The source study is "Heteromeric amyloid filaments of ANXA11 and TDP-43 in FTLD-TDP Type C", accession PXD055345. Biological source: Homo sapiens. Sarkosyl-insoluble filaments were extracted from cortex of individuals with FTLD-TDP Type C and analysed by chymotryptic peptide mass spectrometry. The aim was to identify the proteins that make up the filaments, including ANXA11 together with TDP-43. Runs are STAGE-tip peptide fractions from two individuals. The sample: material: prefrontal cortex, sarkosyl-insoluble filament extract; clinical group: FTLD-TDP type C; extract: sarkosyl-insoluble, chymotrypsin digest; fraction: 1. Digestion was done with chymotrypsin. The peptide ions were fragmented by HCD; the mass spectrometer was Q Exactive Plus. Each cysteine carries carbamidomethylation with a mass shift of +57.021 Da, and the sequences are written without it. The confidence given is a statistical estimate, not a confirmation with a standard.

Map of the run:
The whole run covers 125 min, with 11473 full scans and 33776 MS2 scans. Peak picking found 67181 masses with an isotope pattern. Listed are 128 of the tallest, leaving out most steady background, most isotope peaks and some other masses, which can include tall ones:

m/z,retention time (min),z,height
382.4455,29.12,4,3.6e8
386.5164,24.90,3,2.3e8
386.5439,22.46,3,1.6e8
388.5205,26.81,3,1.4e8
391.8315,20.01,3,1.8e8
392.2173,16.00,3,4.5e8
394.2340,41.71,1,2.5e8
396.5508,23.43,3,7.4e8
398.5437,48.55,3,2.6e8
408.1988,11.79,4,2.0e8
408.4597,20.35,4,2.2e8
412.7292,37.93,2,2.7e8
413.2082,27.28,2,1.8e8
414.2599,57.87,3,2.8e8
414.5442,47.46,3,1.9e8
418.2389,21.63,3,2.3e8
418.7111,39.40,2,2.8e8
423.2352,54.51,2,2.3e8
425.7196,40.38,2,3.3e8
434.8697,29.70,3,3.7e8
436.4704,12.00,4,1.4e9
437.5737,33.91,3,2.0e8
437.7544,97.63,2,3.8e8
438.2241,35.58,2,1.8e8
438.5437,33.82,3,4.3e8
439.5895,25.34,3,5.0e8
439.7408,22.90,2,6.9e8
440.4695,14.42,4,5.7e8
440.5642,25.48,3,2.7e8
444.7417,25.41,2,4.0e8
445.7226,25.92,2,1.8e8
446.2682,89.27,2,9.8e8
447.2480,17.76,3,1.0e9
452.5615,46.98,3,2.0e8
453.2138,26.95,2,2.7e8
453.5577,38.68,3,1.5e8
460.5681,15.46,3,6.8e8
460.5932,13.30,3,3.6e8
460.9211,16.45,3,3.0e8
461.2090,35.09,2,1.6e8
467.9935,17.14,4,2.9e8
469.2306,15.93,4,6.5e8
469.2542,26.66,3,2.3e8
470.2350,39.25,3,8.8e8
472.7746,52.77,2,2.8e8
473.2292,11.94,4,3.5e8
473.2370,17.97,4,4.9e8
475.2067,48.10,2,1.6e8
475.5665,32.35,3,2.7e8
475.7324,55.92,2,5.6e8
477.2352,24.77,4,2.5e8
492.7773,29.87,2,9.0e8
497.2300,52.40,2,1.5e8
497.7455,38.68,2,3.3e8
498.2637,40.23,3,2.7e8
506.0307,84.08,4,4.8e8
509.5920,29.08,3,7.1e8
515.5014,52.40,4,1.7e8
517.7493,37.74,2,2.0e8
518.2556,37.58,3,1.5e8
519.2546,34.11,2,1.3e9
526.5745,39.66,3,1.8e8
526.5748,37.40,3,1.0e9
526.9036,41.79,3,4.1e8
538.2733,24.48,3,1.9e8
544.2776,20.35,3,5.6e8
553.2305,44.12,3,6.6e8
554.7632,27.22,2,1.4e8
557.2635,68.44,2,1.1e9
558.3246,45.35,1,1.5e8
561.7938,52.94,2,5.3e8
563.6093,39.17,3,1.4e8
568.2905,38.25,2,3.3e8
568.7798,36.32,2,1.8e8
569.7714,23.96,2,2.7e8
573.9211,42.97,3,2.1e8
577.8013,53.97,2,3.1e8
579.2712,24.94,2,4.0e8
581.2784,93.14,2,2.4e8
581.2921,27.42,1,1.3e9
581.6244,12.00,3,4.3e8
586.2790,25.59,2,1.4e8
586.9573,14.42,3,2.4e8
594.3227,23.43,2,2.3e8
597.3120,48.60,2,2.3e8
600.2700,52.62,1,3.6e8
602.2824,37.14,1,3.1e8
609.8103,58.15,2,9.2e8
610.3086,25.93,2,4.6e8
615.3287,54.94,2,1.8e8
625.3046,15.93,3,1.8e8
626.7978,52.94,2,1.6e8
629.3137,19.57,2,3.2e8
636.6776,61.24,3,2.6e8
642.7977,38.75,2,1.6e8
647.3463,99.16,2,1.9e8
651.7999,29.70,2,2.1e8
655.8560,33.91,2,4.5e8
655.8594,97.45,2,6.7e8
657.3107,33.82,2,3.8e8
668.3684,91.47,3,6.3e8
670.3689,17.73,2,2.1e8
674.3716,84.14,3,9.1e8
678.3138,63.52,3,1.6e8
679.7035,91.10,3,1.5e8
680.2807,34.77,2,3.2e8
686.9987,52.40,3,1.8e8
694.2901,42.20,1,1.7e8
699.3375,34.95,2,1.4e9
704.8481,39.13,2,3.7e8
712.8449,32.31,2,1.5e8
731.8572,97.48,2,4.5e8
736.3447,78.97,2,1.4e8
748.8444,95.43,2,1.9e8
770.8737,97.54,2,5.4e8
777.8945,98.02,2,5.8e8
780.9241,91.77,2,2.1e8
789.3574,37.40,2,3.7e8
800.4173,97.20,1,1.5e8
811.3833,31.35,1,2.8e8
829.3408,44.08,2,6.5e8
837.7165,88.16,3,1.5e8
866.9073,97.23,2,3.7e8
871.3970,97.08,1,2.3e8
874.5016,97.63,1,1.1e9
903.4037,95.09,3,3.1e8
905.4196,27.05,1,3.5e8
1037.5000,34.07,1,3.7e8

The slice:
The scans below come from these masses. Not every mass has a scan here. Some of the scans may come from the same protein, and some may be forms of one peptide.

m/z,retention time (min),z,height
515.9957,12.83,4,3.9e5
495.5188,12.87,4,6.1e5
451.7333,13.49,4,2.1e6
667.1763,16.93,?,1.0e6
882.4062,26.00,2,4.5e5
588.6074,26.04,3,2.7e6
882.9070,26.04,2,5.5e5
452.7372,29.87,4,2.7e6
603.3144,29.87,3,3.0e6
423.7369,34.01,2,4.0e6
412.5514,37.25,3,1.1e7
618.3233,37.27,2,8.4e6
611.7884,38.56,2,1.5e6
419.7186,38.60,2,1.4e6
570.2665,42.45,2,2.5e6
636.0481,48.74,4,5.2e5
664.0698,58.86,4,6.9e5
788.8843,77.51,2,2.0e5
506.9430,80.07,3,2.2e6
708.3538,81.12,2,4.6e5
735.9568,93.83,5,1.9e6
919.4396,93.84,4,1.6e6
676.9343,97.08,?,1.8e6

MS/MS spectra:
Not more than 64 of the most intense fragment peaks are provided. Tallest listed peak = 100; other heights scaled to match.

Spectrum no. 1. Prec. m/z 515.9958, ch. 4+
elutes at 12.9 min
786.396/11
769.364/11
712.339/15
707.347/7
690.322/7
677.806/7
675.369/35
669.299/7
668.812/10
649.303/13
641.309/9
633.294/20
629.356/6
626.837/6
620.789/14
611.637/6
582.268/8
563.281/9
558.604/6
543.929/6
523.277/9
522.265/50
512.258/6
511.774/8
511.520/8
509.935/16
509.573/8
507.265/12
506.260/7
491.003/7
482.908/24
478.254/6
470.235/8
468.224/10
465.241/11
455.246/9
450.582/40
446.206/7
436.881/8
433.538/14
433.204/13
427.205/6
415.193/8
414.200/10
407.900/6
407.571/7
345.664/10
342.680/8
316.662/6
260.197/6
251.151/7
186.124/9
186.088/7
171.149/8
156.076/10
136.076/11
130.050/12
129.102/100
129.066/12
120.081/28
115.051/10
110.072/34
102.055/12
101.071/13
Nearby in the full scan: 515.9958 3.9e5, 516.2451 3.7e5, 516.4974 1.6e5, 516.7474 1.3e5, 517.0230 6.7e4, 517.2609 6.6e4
ID: GGGR[+28.0313]GGGGGAGKGGGGDGGGQGGKGGF (confidence 35%)
Identified fragments: 465.241 y(5), 522.265 y(6), 707.347 y(8), 115.051 b(2), 641.309 b(9), 712.339 b(10), 769.364 b(11), 506.260 b(14)++, 563.281 b(16)++, 620.789 b(17)++, 414.200 b(17)+++, 649.303 b(18)++, 433.204 b(18)+++, 677.806 b(19)++, 633.294 y(7)-NH3, 690.322 y(8)-NH3, 345.664 y(8)-NH3++, 668.812 b(19)-H2O++, 669.299 b(19)-NH3++, 186.088 internal GGA, 101.071 immonium Q, 120.081 immonium F, 433.538 b(18)+++ iso1

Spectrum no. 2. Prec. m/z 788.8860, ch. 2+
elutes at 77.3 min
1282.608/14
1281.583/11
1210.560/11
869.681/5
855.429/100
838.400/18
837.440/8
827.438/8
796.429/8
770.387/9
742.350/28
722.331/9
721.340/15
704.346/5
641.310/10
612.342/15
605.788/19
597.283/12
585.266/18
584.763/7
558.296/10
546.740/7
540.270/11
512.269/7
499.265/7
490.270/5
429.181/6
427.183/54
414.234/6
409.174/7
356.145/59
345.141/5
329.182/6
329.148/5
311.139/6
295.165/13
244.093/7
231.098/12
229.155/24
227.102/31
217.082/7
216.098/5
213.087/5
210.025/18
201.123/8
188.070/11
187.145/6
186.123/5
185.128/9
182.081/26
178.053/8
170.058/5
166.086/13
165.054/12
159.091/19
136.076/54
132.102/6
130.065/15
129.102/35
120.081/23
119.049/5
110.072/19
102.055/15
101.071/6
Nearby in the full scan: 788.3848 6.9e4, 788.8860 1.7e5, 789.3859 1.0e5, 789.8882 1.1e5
ID: QDVRNEIPEEALY with an M+1 precursor (confidence 98%)
Identified fragments: 182.081 y(1), 295.165 y(2), 721.340 y(6), 244.093 b(2), 499.265 b(4), 742.350 b(6), 855.429 b(7), 1210.560 b(10), 605.788 b(10)++, 641.310 b(11)++, 838.400 b(7)-NH3, 597.283 b(10)-NH3++, 101.071 a(1), 216.098 a(2), 827.438 a(7), 356.145 internal PEE, 427.183 internal PEEA, 540.270 internal PEEAL, 102.055 immonium E, 136.076 immonium Y

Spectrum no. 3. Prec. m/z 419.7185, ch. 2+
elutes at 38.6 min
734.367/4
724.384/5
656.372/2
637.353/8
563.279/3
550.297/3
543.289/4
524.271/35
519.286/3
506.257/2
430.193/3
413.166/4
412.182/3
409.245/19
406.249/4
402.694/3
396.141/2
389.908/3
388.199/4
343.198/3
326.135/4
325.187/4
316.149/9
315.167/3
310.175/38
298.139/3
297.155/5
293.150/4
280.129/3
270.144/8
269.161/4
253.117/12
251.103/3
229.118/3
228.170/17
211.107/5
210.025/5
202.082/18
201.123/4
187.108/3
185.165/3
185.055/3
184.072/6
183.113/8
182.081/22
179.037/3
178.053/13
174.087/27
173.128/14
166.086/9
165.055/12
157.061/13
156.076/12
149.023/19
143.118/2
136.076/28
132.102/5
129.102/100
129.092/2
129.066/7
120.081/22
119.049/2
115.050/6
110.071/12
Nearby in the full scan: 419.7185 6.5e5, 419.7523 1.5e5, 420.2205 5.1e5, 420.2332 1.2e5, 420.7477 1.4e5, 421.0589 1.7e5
ID: NSIDVKY (confidence 99%)
Identified fragments: 182.081 y(1), 310.175 y(2), 409.245 y(3), 524.271 y(4), 637.353 y(5), 724.384 y(6), 202.082 b(2), 315.167 b(3), 430.193 b(4), 293.150 y(2)-NH3, 506.257 y(4)-H2O, 184.072 b(2)-H2O, 185.055 b(2)-NH3, 297.155 b(3)-H2O, 298.139 b(3)-NH3, 412.182 b(4)-H2O, 413.166 b(4)-NH3, 174.087 a(2), 316.149 internal SID, 343.198 internal DVK, 136.076 immonium Y

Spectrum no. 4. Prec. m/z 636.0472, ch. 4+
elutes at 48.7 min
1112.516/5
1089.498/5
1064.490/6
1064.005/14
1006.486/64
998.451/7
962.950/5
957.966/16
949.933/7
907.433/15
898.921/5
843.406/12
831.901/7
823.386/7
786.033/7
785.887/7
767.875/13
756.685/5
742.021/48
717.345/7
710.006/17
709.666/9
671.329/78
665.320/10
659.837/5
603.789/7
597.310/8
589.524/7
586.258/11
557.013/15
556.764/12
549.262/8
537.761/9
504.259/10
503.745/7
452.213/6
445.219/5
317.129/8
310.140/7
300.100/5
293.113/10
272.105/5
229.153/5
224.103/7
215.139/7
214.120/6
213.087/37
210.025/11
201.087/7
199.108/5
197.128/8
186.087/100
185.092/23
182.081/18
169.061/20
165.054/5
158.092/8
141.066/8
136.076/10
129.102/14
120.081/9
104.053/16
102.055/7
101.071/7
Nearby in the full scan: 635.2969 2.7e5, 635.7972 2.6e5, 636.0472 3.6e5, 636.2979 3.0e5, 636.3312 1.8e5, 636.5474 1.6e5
ID: ANMPDPTQDEVRGDGEEGERKPL with an M+1 precursor (confidence 90%)
Identified fragments: 229.153 y(2), 785.887 y(14)++, 843.406 y(15)++, 907.433 y(16)++, 957.966 y(17)++, 1006.486 y(18)++, 671.329 y(18)+++, 1064.005 y(19)++, 709.666 y(19)+++, 1112.516 y(20)++, 742.021 y(20)+++, 589.524 y(21)++++, 186.087 b(2), 317.129 b(3), 556.764 y(10)-NH3++, 898.921 y(16)-NH3++, 169.061 b(2)-NH3, 300.100 b(3)-NH3, 158.092 a(2), 185.092 internal PD-CO, 199.108 internal PT, 213.087 internal PD, 310.140 internal PDP, 101.071 immonium Q, 102.055 immonium E, 104.053 immonium M, 710.006 y(19)+++ iso1

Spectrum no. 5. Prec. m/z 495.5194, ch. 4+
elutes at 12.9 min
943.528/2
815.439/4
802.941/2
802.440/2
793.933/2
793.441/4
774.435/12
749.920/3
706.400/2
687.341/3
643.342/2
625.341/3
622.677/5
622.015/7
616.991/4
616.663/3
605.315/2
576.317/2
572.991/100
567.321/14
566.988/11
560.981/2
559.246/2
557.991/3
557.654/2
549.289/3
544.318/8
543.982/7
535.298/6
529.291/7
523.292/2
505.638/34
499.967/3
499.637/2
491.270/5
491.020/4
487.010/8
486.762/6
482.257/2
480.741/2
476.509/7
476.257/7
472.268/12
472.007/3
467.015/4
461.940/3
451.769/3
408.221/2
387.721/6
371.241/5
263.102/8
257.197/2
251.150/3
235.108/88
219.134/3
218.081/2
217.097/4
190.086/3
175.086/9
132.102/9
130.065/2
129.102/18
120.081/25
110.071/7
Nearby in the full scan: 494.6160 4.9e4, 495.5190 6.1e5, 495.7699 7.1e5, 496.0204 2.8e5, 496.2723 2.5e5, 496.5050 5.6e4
ID: DFSDAREKKKPKKDSSL (confidence 99%)
Identified fragments: 132.102 y(1), 219.134 y(2), 549.289 y(5), 774.435 y(7), 387.721 y(7)++, 451.769 y(8)++, 505.638 y(13)+++, 543.982 y(14)+++, 572.991 y(15)+++, 622.015 y(16)+++, 263.102 b(2), 616.663 b(16)+++, 235.108 a(2), 491.020 parent-H2O++++, 257.197 internal KK, 643.342 internal PKKDSS, 120.081 immonium F, 491.270 parent-H2O++++ iso1, 544.318 y(14)+++ iso1

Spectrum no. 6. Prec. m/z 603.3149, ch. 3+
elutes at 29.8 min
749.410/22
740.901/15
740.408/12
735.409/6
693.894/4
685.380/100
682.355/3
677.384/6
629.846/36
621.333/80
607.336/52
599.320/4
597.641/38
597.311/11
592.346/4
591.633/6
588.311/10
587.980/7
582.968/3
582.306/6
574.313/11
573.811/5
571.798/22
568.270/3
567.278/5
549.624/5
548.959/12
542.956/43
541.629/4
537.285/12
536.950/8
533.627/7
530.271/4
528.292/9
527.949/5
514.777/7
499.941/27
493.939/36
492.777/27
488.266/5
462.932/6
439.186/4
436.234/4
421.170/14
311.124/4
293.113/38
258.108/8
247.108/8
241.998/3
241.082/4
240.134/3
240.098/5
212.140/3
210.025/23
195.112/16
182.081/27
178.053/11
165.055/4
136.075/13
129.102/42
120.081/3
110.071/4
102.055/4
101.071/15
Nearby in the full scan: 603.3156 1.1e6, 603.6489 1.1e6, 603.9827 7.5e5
ID: GERRVTVTEGGVKQEY (confidence 90%)
Identified fragments: 182.081 y(1), 311.124 y(2), 439.186 y(3), 567.278 y(4), 514.777 b(9)++, 571.798 b(11)++, 621.333 b(12)++, 685.380 b(13)++, 749.410 b(14)++, 293.113 y(2)-H2O, 421.170 y(3)-H2O, 740.408 b(14)-H2O++, 740.901 b(14)-NH3++, 597.311 parent-H2O+++, 597.641 parent-NH3+++, 240.098 internal QE-H2O, 258.108 internal QE, 101.071 immonium Q, 102.055 immonium E, 136.075 immonium Y

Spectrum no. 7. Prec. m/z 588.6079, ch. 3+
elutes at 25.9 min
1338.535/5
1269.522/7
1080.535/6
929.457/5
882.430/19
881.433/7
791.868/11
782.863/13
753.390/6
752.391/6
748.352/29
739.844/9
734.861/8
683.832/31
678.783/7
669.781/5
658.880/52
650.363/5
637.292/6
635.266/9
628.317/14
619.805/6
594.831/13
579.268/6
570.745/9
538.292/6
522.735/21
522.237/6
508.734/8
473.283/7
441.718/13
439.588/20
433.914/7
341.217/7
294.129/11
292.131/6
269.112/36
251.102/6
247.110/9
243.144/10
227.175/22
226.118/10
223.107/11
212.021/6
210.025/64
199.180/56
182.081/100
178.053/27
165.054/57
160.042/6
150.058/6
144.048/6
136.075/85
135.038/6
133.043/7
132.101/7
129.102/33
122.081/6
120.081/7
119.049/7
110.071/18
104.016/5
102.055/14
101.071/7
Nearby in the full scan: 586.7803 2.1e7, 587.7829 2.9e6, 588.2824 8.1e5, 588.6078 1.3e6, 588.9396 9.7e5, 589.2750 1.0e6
ID: LINKDETEHTGQESY (confidence 98%)
Identified fragments: 182.081 y(1), 269.112 y(2), 227.175 b(2), 341.217 b(3), 1080.535 b(9), 619.805 b(11)++, 683.832 b(12)++, 748.352 b(13)++, 791.868 b(14)++, 251.102 y(2)-H2O, 739.844 b(13)-NH3++, 782.863 b(14)-H2O++, 199.180 a(2), 243.144 internal NK, 101.071 immonium Q, 102.055 immonium E, 110.071 immonium H, 136.075 immonium Y

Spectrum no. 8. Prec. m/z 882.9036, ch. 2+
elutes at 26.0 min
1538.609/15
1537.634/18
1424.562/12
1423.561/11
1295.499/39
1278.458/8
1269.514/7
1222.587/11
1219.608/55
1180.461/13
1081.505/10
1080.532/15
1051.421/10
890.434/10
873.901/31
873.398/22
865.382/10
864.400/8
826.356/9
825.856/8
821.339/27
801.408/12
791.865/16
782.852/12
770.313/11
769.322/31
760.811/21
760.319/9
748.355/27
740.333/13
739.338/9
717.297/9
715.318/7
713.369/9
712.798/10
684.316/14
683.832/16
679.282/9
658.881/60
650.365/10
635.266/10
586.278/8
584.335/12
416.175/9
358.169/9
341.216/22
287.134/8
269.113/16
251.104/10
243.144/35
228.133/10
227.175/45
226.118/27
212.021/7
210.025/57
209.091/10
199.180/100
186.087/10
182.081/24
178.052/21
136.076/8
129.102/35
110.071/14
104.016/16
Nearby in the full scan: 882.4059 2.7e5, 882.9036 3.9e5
ID: LINKDETEHTGQESY with an M+1 precursor (confidence 90%)
Identified fragments: 182.081 y(1), 269.113 y(2), 821.339 y(7), 1051.421 y(9), 1180.461 y(10), 1295.499 y(11), 1537.634 y(13), 769.322 y(13)++, 825.856 y(14)++, 227.175 b(2), 341.216 b(3), 584.335 b(5), 1080.532 b(9), 683.832 b(12)++, 748.355 b(13)++, 791.865 b(14)++, 251.104 y(2)-H2O, 1278.458 y(11)-NH3, 760.319 y(13)-H2O++, 760.811 y(13)-NH3++, 739.338 b(13)-H2O++, 782.852 b(14)-H2O++, 199.180 a(2), 873.398 parent-H2O++, 873.901 parent-NH3++, 186.087 internal GQ, 228.133 internal IN, 243.144 internal NK, 287.134 internal TGQ, 358.169 internal NKD, 416.175 internal TGQE, 110.071 immonium H, 136.076 immonium Y, 826.356 y(14)++ iso1

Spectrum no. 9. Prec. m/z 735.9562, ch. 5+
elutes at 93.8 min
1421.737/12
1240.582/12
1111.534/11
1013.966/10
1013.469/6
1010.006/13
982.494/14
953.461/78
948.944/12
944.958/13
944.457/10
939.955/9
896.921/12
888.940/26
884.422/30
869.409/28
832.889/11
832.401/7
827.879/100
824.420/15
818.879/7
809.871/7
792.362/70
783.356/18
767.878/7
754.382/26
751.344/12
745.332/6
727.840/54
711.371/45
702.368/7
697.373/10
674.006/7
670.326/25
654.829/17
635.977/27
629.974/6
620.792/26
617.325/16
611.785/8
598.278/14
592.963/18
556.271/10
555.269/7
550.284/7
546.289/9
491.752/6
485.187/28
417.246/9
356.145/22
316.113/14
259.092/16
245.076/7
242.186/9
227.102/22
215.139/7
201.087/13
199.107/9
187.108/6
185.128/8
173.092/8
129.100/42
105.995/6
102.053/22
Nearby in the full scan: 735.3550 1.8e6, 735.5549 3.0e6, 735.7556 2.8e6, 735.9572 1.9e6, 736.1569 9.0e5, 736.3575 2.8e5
ID: LKEAGHGTQKEEIPEEELAEDVEEIDHAEREL with an M+3 precursor (confidence 99%)
Identified fragments: 417.246 y(3), 546.289 y(4), 617.325 y(5), 754.382 y(6), 869.409 y(7), 982.494 y(8), 491.752 y(8)++, 1111.534 y(9), 556.271 y(9)++, 1240.582 y(10), 620.792 y(10)++, 670.326 y(11)++, 727.840 y(12)++, 792.362 y(13)++, 827.879 y(14)++, 884.422 y(15)++, 948.944 y(16)++, 1013.469 y(17)++, 751.344 y(19)+++, 242.186 b(2), 654.829 b(12)++, 1421.737 b(13), 711.371 b(13)++, 824.420 b(15)++, 888.940 b(16)++, 592.963 b(16)+++, 953.461 b(17)++, 635.977 b(17)+++, 1010.006 b(18)++, 611.785 y(10)-H2O++, 783.356 y(13)-H2O++, 818.879 y(14)-H2O++, 702.368 b(13)-H2O++, 944.457 b(17)-H2O++, 173.092 internal EA-CO, 185.128 internal LA, 199.107 internal PE-CO, 201.087 internal EA, 227.102 internal PE, 245.076 internal ED, 259.092 internal EE, 316.113 internal AED, 356.145 internal PEE, 485.187 internal PEEE, 102.053 immonium E, 944.958 b(17)-H2O++ iso1, 1013.966 y(17)++ iso1

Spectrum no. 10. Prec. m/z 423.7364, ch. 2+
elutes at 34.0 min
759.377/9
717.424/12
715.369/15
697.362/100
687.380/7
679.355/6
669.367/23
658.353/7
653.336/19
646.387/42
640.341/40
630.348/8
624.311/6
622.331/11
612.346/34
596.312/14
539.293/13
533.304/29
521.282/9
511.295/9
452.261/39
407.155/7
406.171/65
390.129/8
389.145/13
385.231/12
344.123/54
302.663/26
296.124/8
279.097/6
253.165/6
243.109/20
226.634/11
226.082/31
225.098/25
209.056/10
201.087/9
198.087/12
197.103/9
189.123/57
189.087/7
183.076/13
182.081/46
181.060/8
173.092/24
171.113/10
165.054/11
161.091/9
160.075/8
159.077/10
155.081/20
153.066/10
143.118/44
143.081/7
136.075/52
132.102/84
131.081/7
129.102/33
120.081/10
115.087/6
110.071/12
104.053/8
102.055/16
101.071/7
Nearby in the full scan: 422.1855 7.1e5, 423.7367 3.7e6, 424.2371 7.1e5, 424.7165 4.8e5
ID: EALRSTGL (confidence 99%)
Identified fragments: 132.102 y(1), 189.123 y(2), 533.304 y(5), 646.387 y(6), 717.424 y(7), 201.087 b(2), 658.353 b(6), 715.369 b(7), 171.113 y(2)-H2O, 183.076 b(2)-H2O, 452.261 b(4)-H2O, 226.634 b(4)-H2O++, 539.293 b(5)-H2O, 640.341 b(6)-H2O, 697.362 b(7)-H2O, 102.055 a(1), 173.092 a(2), 687.380 a(7)

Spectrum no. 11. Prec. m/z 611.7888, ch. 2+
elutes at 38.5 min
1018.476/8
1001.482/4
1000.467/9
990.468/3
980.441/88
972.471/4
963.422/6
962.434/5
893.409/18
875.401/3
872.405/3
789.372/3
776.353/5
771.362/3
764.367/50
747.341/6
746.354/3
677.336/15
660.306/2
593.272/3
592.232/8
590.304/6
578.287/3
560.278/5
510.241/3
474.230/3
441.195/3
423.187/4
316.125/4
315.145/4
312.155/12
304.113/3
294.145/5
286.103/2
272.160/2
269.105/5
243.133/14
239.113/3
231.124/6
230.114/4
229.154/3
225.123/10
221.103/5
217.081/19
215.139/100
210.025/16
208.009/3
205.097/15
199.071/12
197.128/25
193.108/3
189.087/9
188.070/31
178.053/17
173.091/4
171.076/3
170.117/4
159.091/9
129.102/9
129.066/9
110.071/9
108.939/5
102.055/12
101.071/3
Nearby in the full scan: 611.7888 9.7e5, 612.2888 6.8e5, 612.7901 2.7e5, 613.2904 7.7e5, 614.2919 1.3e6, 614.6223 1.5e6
ID: EISESSRTQW (confidence 99%)
Identified fragments: 205.097 y(1), 590.304 y(4), 677.336 y(5), 764.367 y(6), 893.409 y(7), 980.441 y(8), 243.133 b(2), 789.372 b(7), 1018.476 b(9), 315.145 y(2)-H2O, 316.125 y(2)-NH3, 660.306 y(5)-NH3, 746.354 y(6)-H2O, 747.341 y(6)-NH3, 875.401 y(7)-H2O, 962.434 y(8)-H2O, 963.422 y(8)-NH3, 225.123 b(2)-H2O, 312.155 b(3)-H2O, 441.195 b(4)-H2O, 771.362 b(7)-H2O, 872.405 b(8)-H2O, 1000.467 b(9)-H2O, 102.055 a(1), 215.139 a(2), 189.087 internal SE-CO, 199.071 internal SE-H2O, 217.081 internal SE, 230.114 internal TQ, 286.103 internal SES-H2O, 304.113 internal SES, 101.071 immonium Q, 159.091 immonium W

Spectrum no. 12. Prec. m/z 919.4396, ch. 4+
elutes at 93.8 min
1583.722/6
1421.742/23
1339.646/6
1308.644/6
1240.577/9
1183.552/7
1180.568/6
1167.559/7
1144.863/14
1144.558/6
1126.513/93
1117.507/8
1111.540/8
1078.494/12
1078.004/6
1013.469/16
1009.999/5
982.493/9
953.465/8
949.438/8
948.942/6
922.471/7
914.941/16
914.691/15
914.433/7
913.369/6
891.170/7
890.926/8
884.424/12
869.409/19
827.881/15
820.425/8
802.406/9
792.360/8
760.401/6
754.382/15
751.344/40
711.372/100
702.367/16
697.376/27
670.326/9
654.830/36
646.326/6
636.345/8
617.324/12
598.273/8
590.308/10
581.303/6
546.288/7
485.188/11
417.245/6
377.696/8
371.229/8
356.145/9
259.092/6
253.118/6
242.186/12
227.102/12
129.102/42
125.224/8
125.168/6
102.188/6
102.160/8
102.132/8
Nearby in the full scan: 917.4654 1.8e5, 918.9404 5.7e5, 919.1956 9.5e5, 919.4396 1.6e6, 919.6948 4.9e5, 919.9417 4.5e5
ID: LKEAGHGTQKEEIPEEELAEDVEEIDHAEREL with an M+2 precursor (confidence 90%)
Identified fragments: 417.245 y(3), 546.288 y(4), 617.324 y(5), 754.382 y(6), 377.696 y(6)++, 869.409 y(7), 982.493 y(8), 1111.540 y(9), 1240.577 y(10), 1339.646 y(11), 670.326 y(11)++, 1583.722 y(13), 792.360 y(13)++, 827.881 y(14)++, 884.424 y(15)++, 948.942 y(16)++, 1013.469 y(17)++, 1126.513 y(19)++, 751.344 y(19)+++, 242.186 b(2), 371.229 b(3), 636.345 b(6), 922.471 b(9), 590.308 b(11)++, 1308.644 b(12), 654.830 b(12)++, 1421.742 b(13), 711.372 b(13)++, 953.465 b(17)++, 1009.999 b(18)++, 1167.559 b(21)++, 1117.507 y(19)-H2O++, 581.303 b(11)-H2O++, 702.367 b(13)-H2O++, 914.433 parent-H2O++++, 914.691 parent-NH3++++, 227.102 internal PE, 259.092 internal EE, 356.145 internal PEE, 485.188 internal PEEE, 598.273 internal PEEEL, 914.941 parent-NH3++++ iso1, 949.438 y(16)++ iso1

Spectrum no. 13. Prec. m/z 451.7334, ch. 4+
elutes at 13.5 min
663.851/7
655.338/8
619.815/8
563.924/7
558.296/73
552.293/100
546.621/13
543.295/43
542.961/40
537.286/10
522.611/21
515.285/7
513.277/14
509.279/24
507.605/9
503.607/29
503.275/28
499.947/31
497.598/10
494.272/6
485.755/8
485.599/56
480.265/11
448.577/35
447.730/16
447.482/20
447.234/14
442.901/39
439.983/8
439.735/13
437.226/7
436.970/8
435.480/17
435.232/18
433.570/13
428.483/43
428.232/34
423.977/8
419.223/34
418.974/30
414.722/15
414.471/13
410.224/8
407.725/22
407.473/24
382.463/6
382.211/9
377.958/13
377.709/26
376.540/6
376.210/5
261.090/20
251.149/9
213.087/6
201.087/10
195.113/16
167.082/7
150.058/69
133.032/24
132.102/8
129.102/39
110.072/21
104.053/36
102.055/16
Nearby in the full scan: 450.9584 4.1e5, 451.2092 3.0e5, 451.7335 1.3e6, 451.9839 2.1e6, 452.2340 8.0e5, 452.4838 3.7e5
ID: RAVRETQEREAKAEM (confidence 99%)
Identified fragments: 150.058 y(1), 485.755 b(8)++, 376.210 b(9)+++, 419.223 b(10)+++, 663.851 b(11)++, 442.901 b(11)+++, 485.599 b(12)+++, 509.279 b(13)+++, 552.293 b(14)+++, 261.090 y(2)-H2O, 619.815 b(10)-NH3++, 655.338 b(11)-NH3++, 447.234 parent-H2O++++, 447.482 parent-NH3++++, 102.055 immonium E, 104.053 immonium M, 376.540 b(9)+++ iso1, 447.730 parent-NH3++++ iso1

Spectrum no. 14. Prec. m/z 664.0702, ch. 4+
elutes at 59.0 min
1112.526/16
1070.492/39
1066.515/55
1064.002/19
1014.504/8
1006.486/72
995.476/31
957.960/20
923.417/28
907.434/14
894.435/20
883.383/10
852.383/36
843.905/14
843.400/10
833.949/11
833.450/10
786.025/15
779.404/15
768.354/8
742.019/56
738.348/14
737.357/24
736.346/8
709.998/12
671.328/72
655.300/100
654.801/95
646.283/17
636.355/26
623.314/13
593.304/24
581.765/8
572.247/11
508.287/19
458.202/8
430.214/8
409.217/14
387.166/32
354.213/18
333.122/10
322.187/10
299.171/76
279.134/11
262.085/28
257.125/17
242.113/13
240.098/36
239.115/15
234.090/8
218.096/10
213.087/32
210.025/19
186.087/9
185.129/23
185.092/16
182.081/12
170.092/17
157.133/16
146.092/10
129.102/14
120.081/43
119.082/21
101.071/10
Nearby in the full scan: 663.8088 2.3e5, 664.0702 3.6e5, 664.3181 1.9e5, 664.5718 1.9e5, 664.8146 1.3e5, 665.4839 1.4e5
ID: LANMPDPTQDEVRGDGEEGERKPL (confidence 90%)
Identified fragments: 843.400 y(15)++, 907.434 y(16)++, 957.960 y(17)++, 1006.486 y(18)++, 671.328 y(18)+++, 1064.002 y(19)++, 1112.526 y(20)++, 742.019 y(20)+++, 185.129 b(2), 299.171 b(3), 430.214 b(4), 157.133 a(2), 101.071 immonium Q, 843.905 y(15)++ iso1
Likely also present: TCATDTENIRF (2+, m/z 664.30): 262.085 b(2), 322.187 y(2), 333.122 b(3), 779.404 y(6), 894.435 y(7), 995.476 y(8), 1066.515 y(9)

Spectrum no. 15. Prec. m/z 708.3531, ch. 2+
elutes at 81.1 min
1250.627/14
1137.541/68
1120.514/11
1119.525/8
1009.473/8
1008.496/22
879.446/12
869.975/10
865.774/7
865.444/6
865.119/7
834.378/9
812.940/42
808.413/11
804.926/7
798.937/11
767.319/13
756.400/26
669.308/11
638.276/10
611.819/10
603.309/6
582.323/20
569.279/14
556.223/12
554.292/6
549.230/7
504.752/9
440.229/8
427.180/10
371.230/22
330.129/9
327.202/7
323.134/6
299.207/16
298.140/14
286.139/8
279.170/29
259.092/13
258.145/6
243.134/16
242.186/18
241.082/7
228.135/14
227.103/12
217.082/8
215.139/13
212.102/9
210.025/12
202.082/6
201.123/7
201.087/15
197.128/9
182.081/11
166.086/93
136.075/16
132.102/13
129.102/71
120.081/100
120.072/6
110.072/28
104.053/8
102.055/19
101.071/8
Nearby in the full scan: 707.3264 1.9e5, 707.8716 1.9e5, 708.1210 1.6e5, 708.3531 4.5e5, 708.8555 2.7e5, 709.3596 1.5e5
ID: LKEPNPEAEELF (confidence 99%)
Identified fragments: 166.086 y(1), 279.170 y(2), 834.378 y(7), 242.186 b(2), 371.230 b(3), 582.323 b(5), 808.413 b(7), 879.446 b(8), 440.229 b(8)++, 1008.496 b(9), 504.752 b(9)++, 1137.541 b(10), 569.279 b(10)++, 1250.627 b(11), 1119.525 b(10)-H2O, 1120.514 b(10)-NH3, 201.087 internal EA, 212.102 internal PN, 215.139 internal EL-CO, 227.103 internal EP, 241.082 internal EE-H2O, 243.134 internal EL, 258.145 internal KE, 259.092 internal EE, 298.140 internal PEA, 330.129 internal EAE, 427.180 internal PEAE, 556.223 internal PEAEE, 638.276 internal PNPEAE, 669.308 internal PEAEEL, 102.055 immonium E, 120.081 immonium F

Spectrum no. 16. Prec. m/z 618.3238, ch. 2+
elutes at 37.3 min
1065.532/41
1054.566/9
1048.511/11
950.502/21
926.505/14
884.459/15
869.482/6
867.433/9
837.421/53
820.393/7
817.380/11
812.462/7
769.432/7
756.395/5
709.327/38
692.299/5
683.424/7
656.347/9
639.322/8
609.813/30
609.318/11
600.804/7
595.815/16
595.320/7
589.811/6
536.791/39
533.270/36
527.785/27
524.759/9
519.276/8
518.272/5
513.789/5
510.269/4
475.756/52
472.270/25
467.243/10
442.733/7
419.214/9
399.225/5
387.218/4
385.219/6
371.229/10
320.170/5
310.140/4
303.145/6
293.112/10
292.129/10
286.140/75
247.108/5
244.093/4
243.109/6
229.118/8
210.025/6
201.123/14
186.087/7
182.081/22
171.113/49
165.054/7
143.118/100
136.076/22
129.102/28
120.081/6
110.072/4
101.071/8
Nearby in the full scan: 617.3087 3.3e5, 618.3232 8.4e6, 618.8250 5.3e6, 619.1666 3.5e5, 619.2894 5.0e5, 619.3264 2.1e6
ID: GLDLKREGGQY (confidence 99%)
Identified fragments: 182.081 y(1), 310.140 y(2), 709.327 y(6), 837.421 y(7), 419.214 y(7)++, 950.502 y(8), 475.756 y(8)++, 1065.532 y(9), 533.270 y(9)++, 589.811 y(10)++, 171.113 b(2), 286.140 b(3), 399.225 b(4), 683.424 b(6), 812.462 b(7), 869.482 b(8), 926.505 b(9), 1054.566 b(10), 527.785 b(10)++, 292.129 y(2)-H2O, 293.112 y(2)-NH3, 692.299 y(6)-NH3, 820.393 y(7)-NH3, 467.243 y(8)-NH3++, 1048.511 y(9)-NH3, 524.759 y(9)-NH3++, 519.276 b(10)-NH3++, 143.118 a(2), 371.229 a(4), 609.318 parent-H2O++, 609.813 parent-NH3++, 186.087 internal GQ, 201.123 internal LD-CO, 229.118 internal LD, 243.109 internal GGQ, 244.093 internal EGG, 101.071 immonium Q, 136.076 immonium Y

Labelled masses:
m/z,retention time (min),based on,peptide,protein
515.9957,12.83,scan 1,GGGR[+28.0313]GGGGGAGKGGGGDGGGQGGKGGF (only a guess),"FBLL1, if the peptide is right"
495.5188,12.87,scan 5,DFSDAREKKKPKKDSSL,RYR2
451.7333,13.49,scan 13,RAVRETQEREAKAEM,ARCN1
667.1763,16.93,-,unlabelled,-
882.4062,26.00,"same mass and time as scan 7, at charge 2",LINKDETEHTGQESY,RYR2 (or a close relative)
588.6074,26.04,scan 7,LINKDETEHTGQESY,RYR2 (or a close relative)
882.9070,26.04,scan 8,LINKDETEHTGQESY with an M+1 precursor,RYR2 (or a close relative)
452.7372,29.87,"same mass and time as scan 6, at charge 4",GERRVTVTEGGVKQEY,FBLL1
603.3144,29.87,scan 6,GERRVTVTEGGVKQEY,FBLL1
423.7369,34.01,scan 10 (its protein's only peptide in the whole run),EALRSTGL,FN3K (rests on one peptide)
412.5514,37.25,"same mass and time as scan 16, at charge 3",GLDLKREGGQY,RYR2
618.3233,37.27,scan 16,GLDLKREGGQY,RYR2
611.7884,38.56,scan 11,EISESSRTQW,RYR2 (or a close relative)
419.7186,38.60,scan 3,NSIDVKY,RYR2
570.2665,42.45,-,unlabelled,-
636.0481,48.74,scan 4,ANMPDPTQDEVRGDGEEGERKPL with an M+1 precursor,RYR2
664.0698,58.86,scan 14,LANMPDPTQDEVRGDGEEGERKPL,RYR2
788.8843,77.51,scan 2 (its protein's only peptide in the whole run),QDVRNEIPEEALY with an M+1 precursor,ATP2B1 (rests on one peptide)
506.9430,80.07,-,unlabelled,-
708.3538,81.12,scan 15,LKEPNPEAEELF,RYR2
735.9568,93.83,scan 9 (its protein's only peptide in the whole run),LKEAGHGTQKEEIPEEELAEDVEEIDHAEREL with an M+3 precursor,ATP2B1 (rests on one peptide)
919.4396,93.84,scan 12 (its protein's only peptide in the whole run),LKEAGHGTQKEEIPEEELAEDVEEIDHAEREL with an M+2 precursor,ATP2B1 (rests on one peptide)
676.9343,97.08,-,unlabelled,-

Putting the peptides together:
- Scans 2, 9 and 12: 2 peptides of Plasma membrane calcium-transporting ATPase 1 (ATP2B1, P20020). These scans cover residues 561-573 and 1069-1100 of its 1220 residues.
- Scans 3, 4, 5, 7, 8, 11, 14, 15 and 16: 8 peptides of Ryanodine receptor 2 (RYR2, Q92736). These scans cover residues 3385-3396, 4151-4160, 4331-4354, 4381-4391, 4678-4694, 4699-4705 and 4925-4939 of its 4967 residues. 2 of the peptides could also come from a close relative.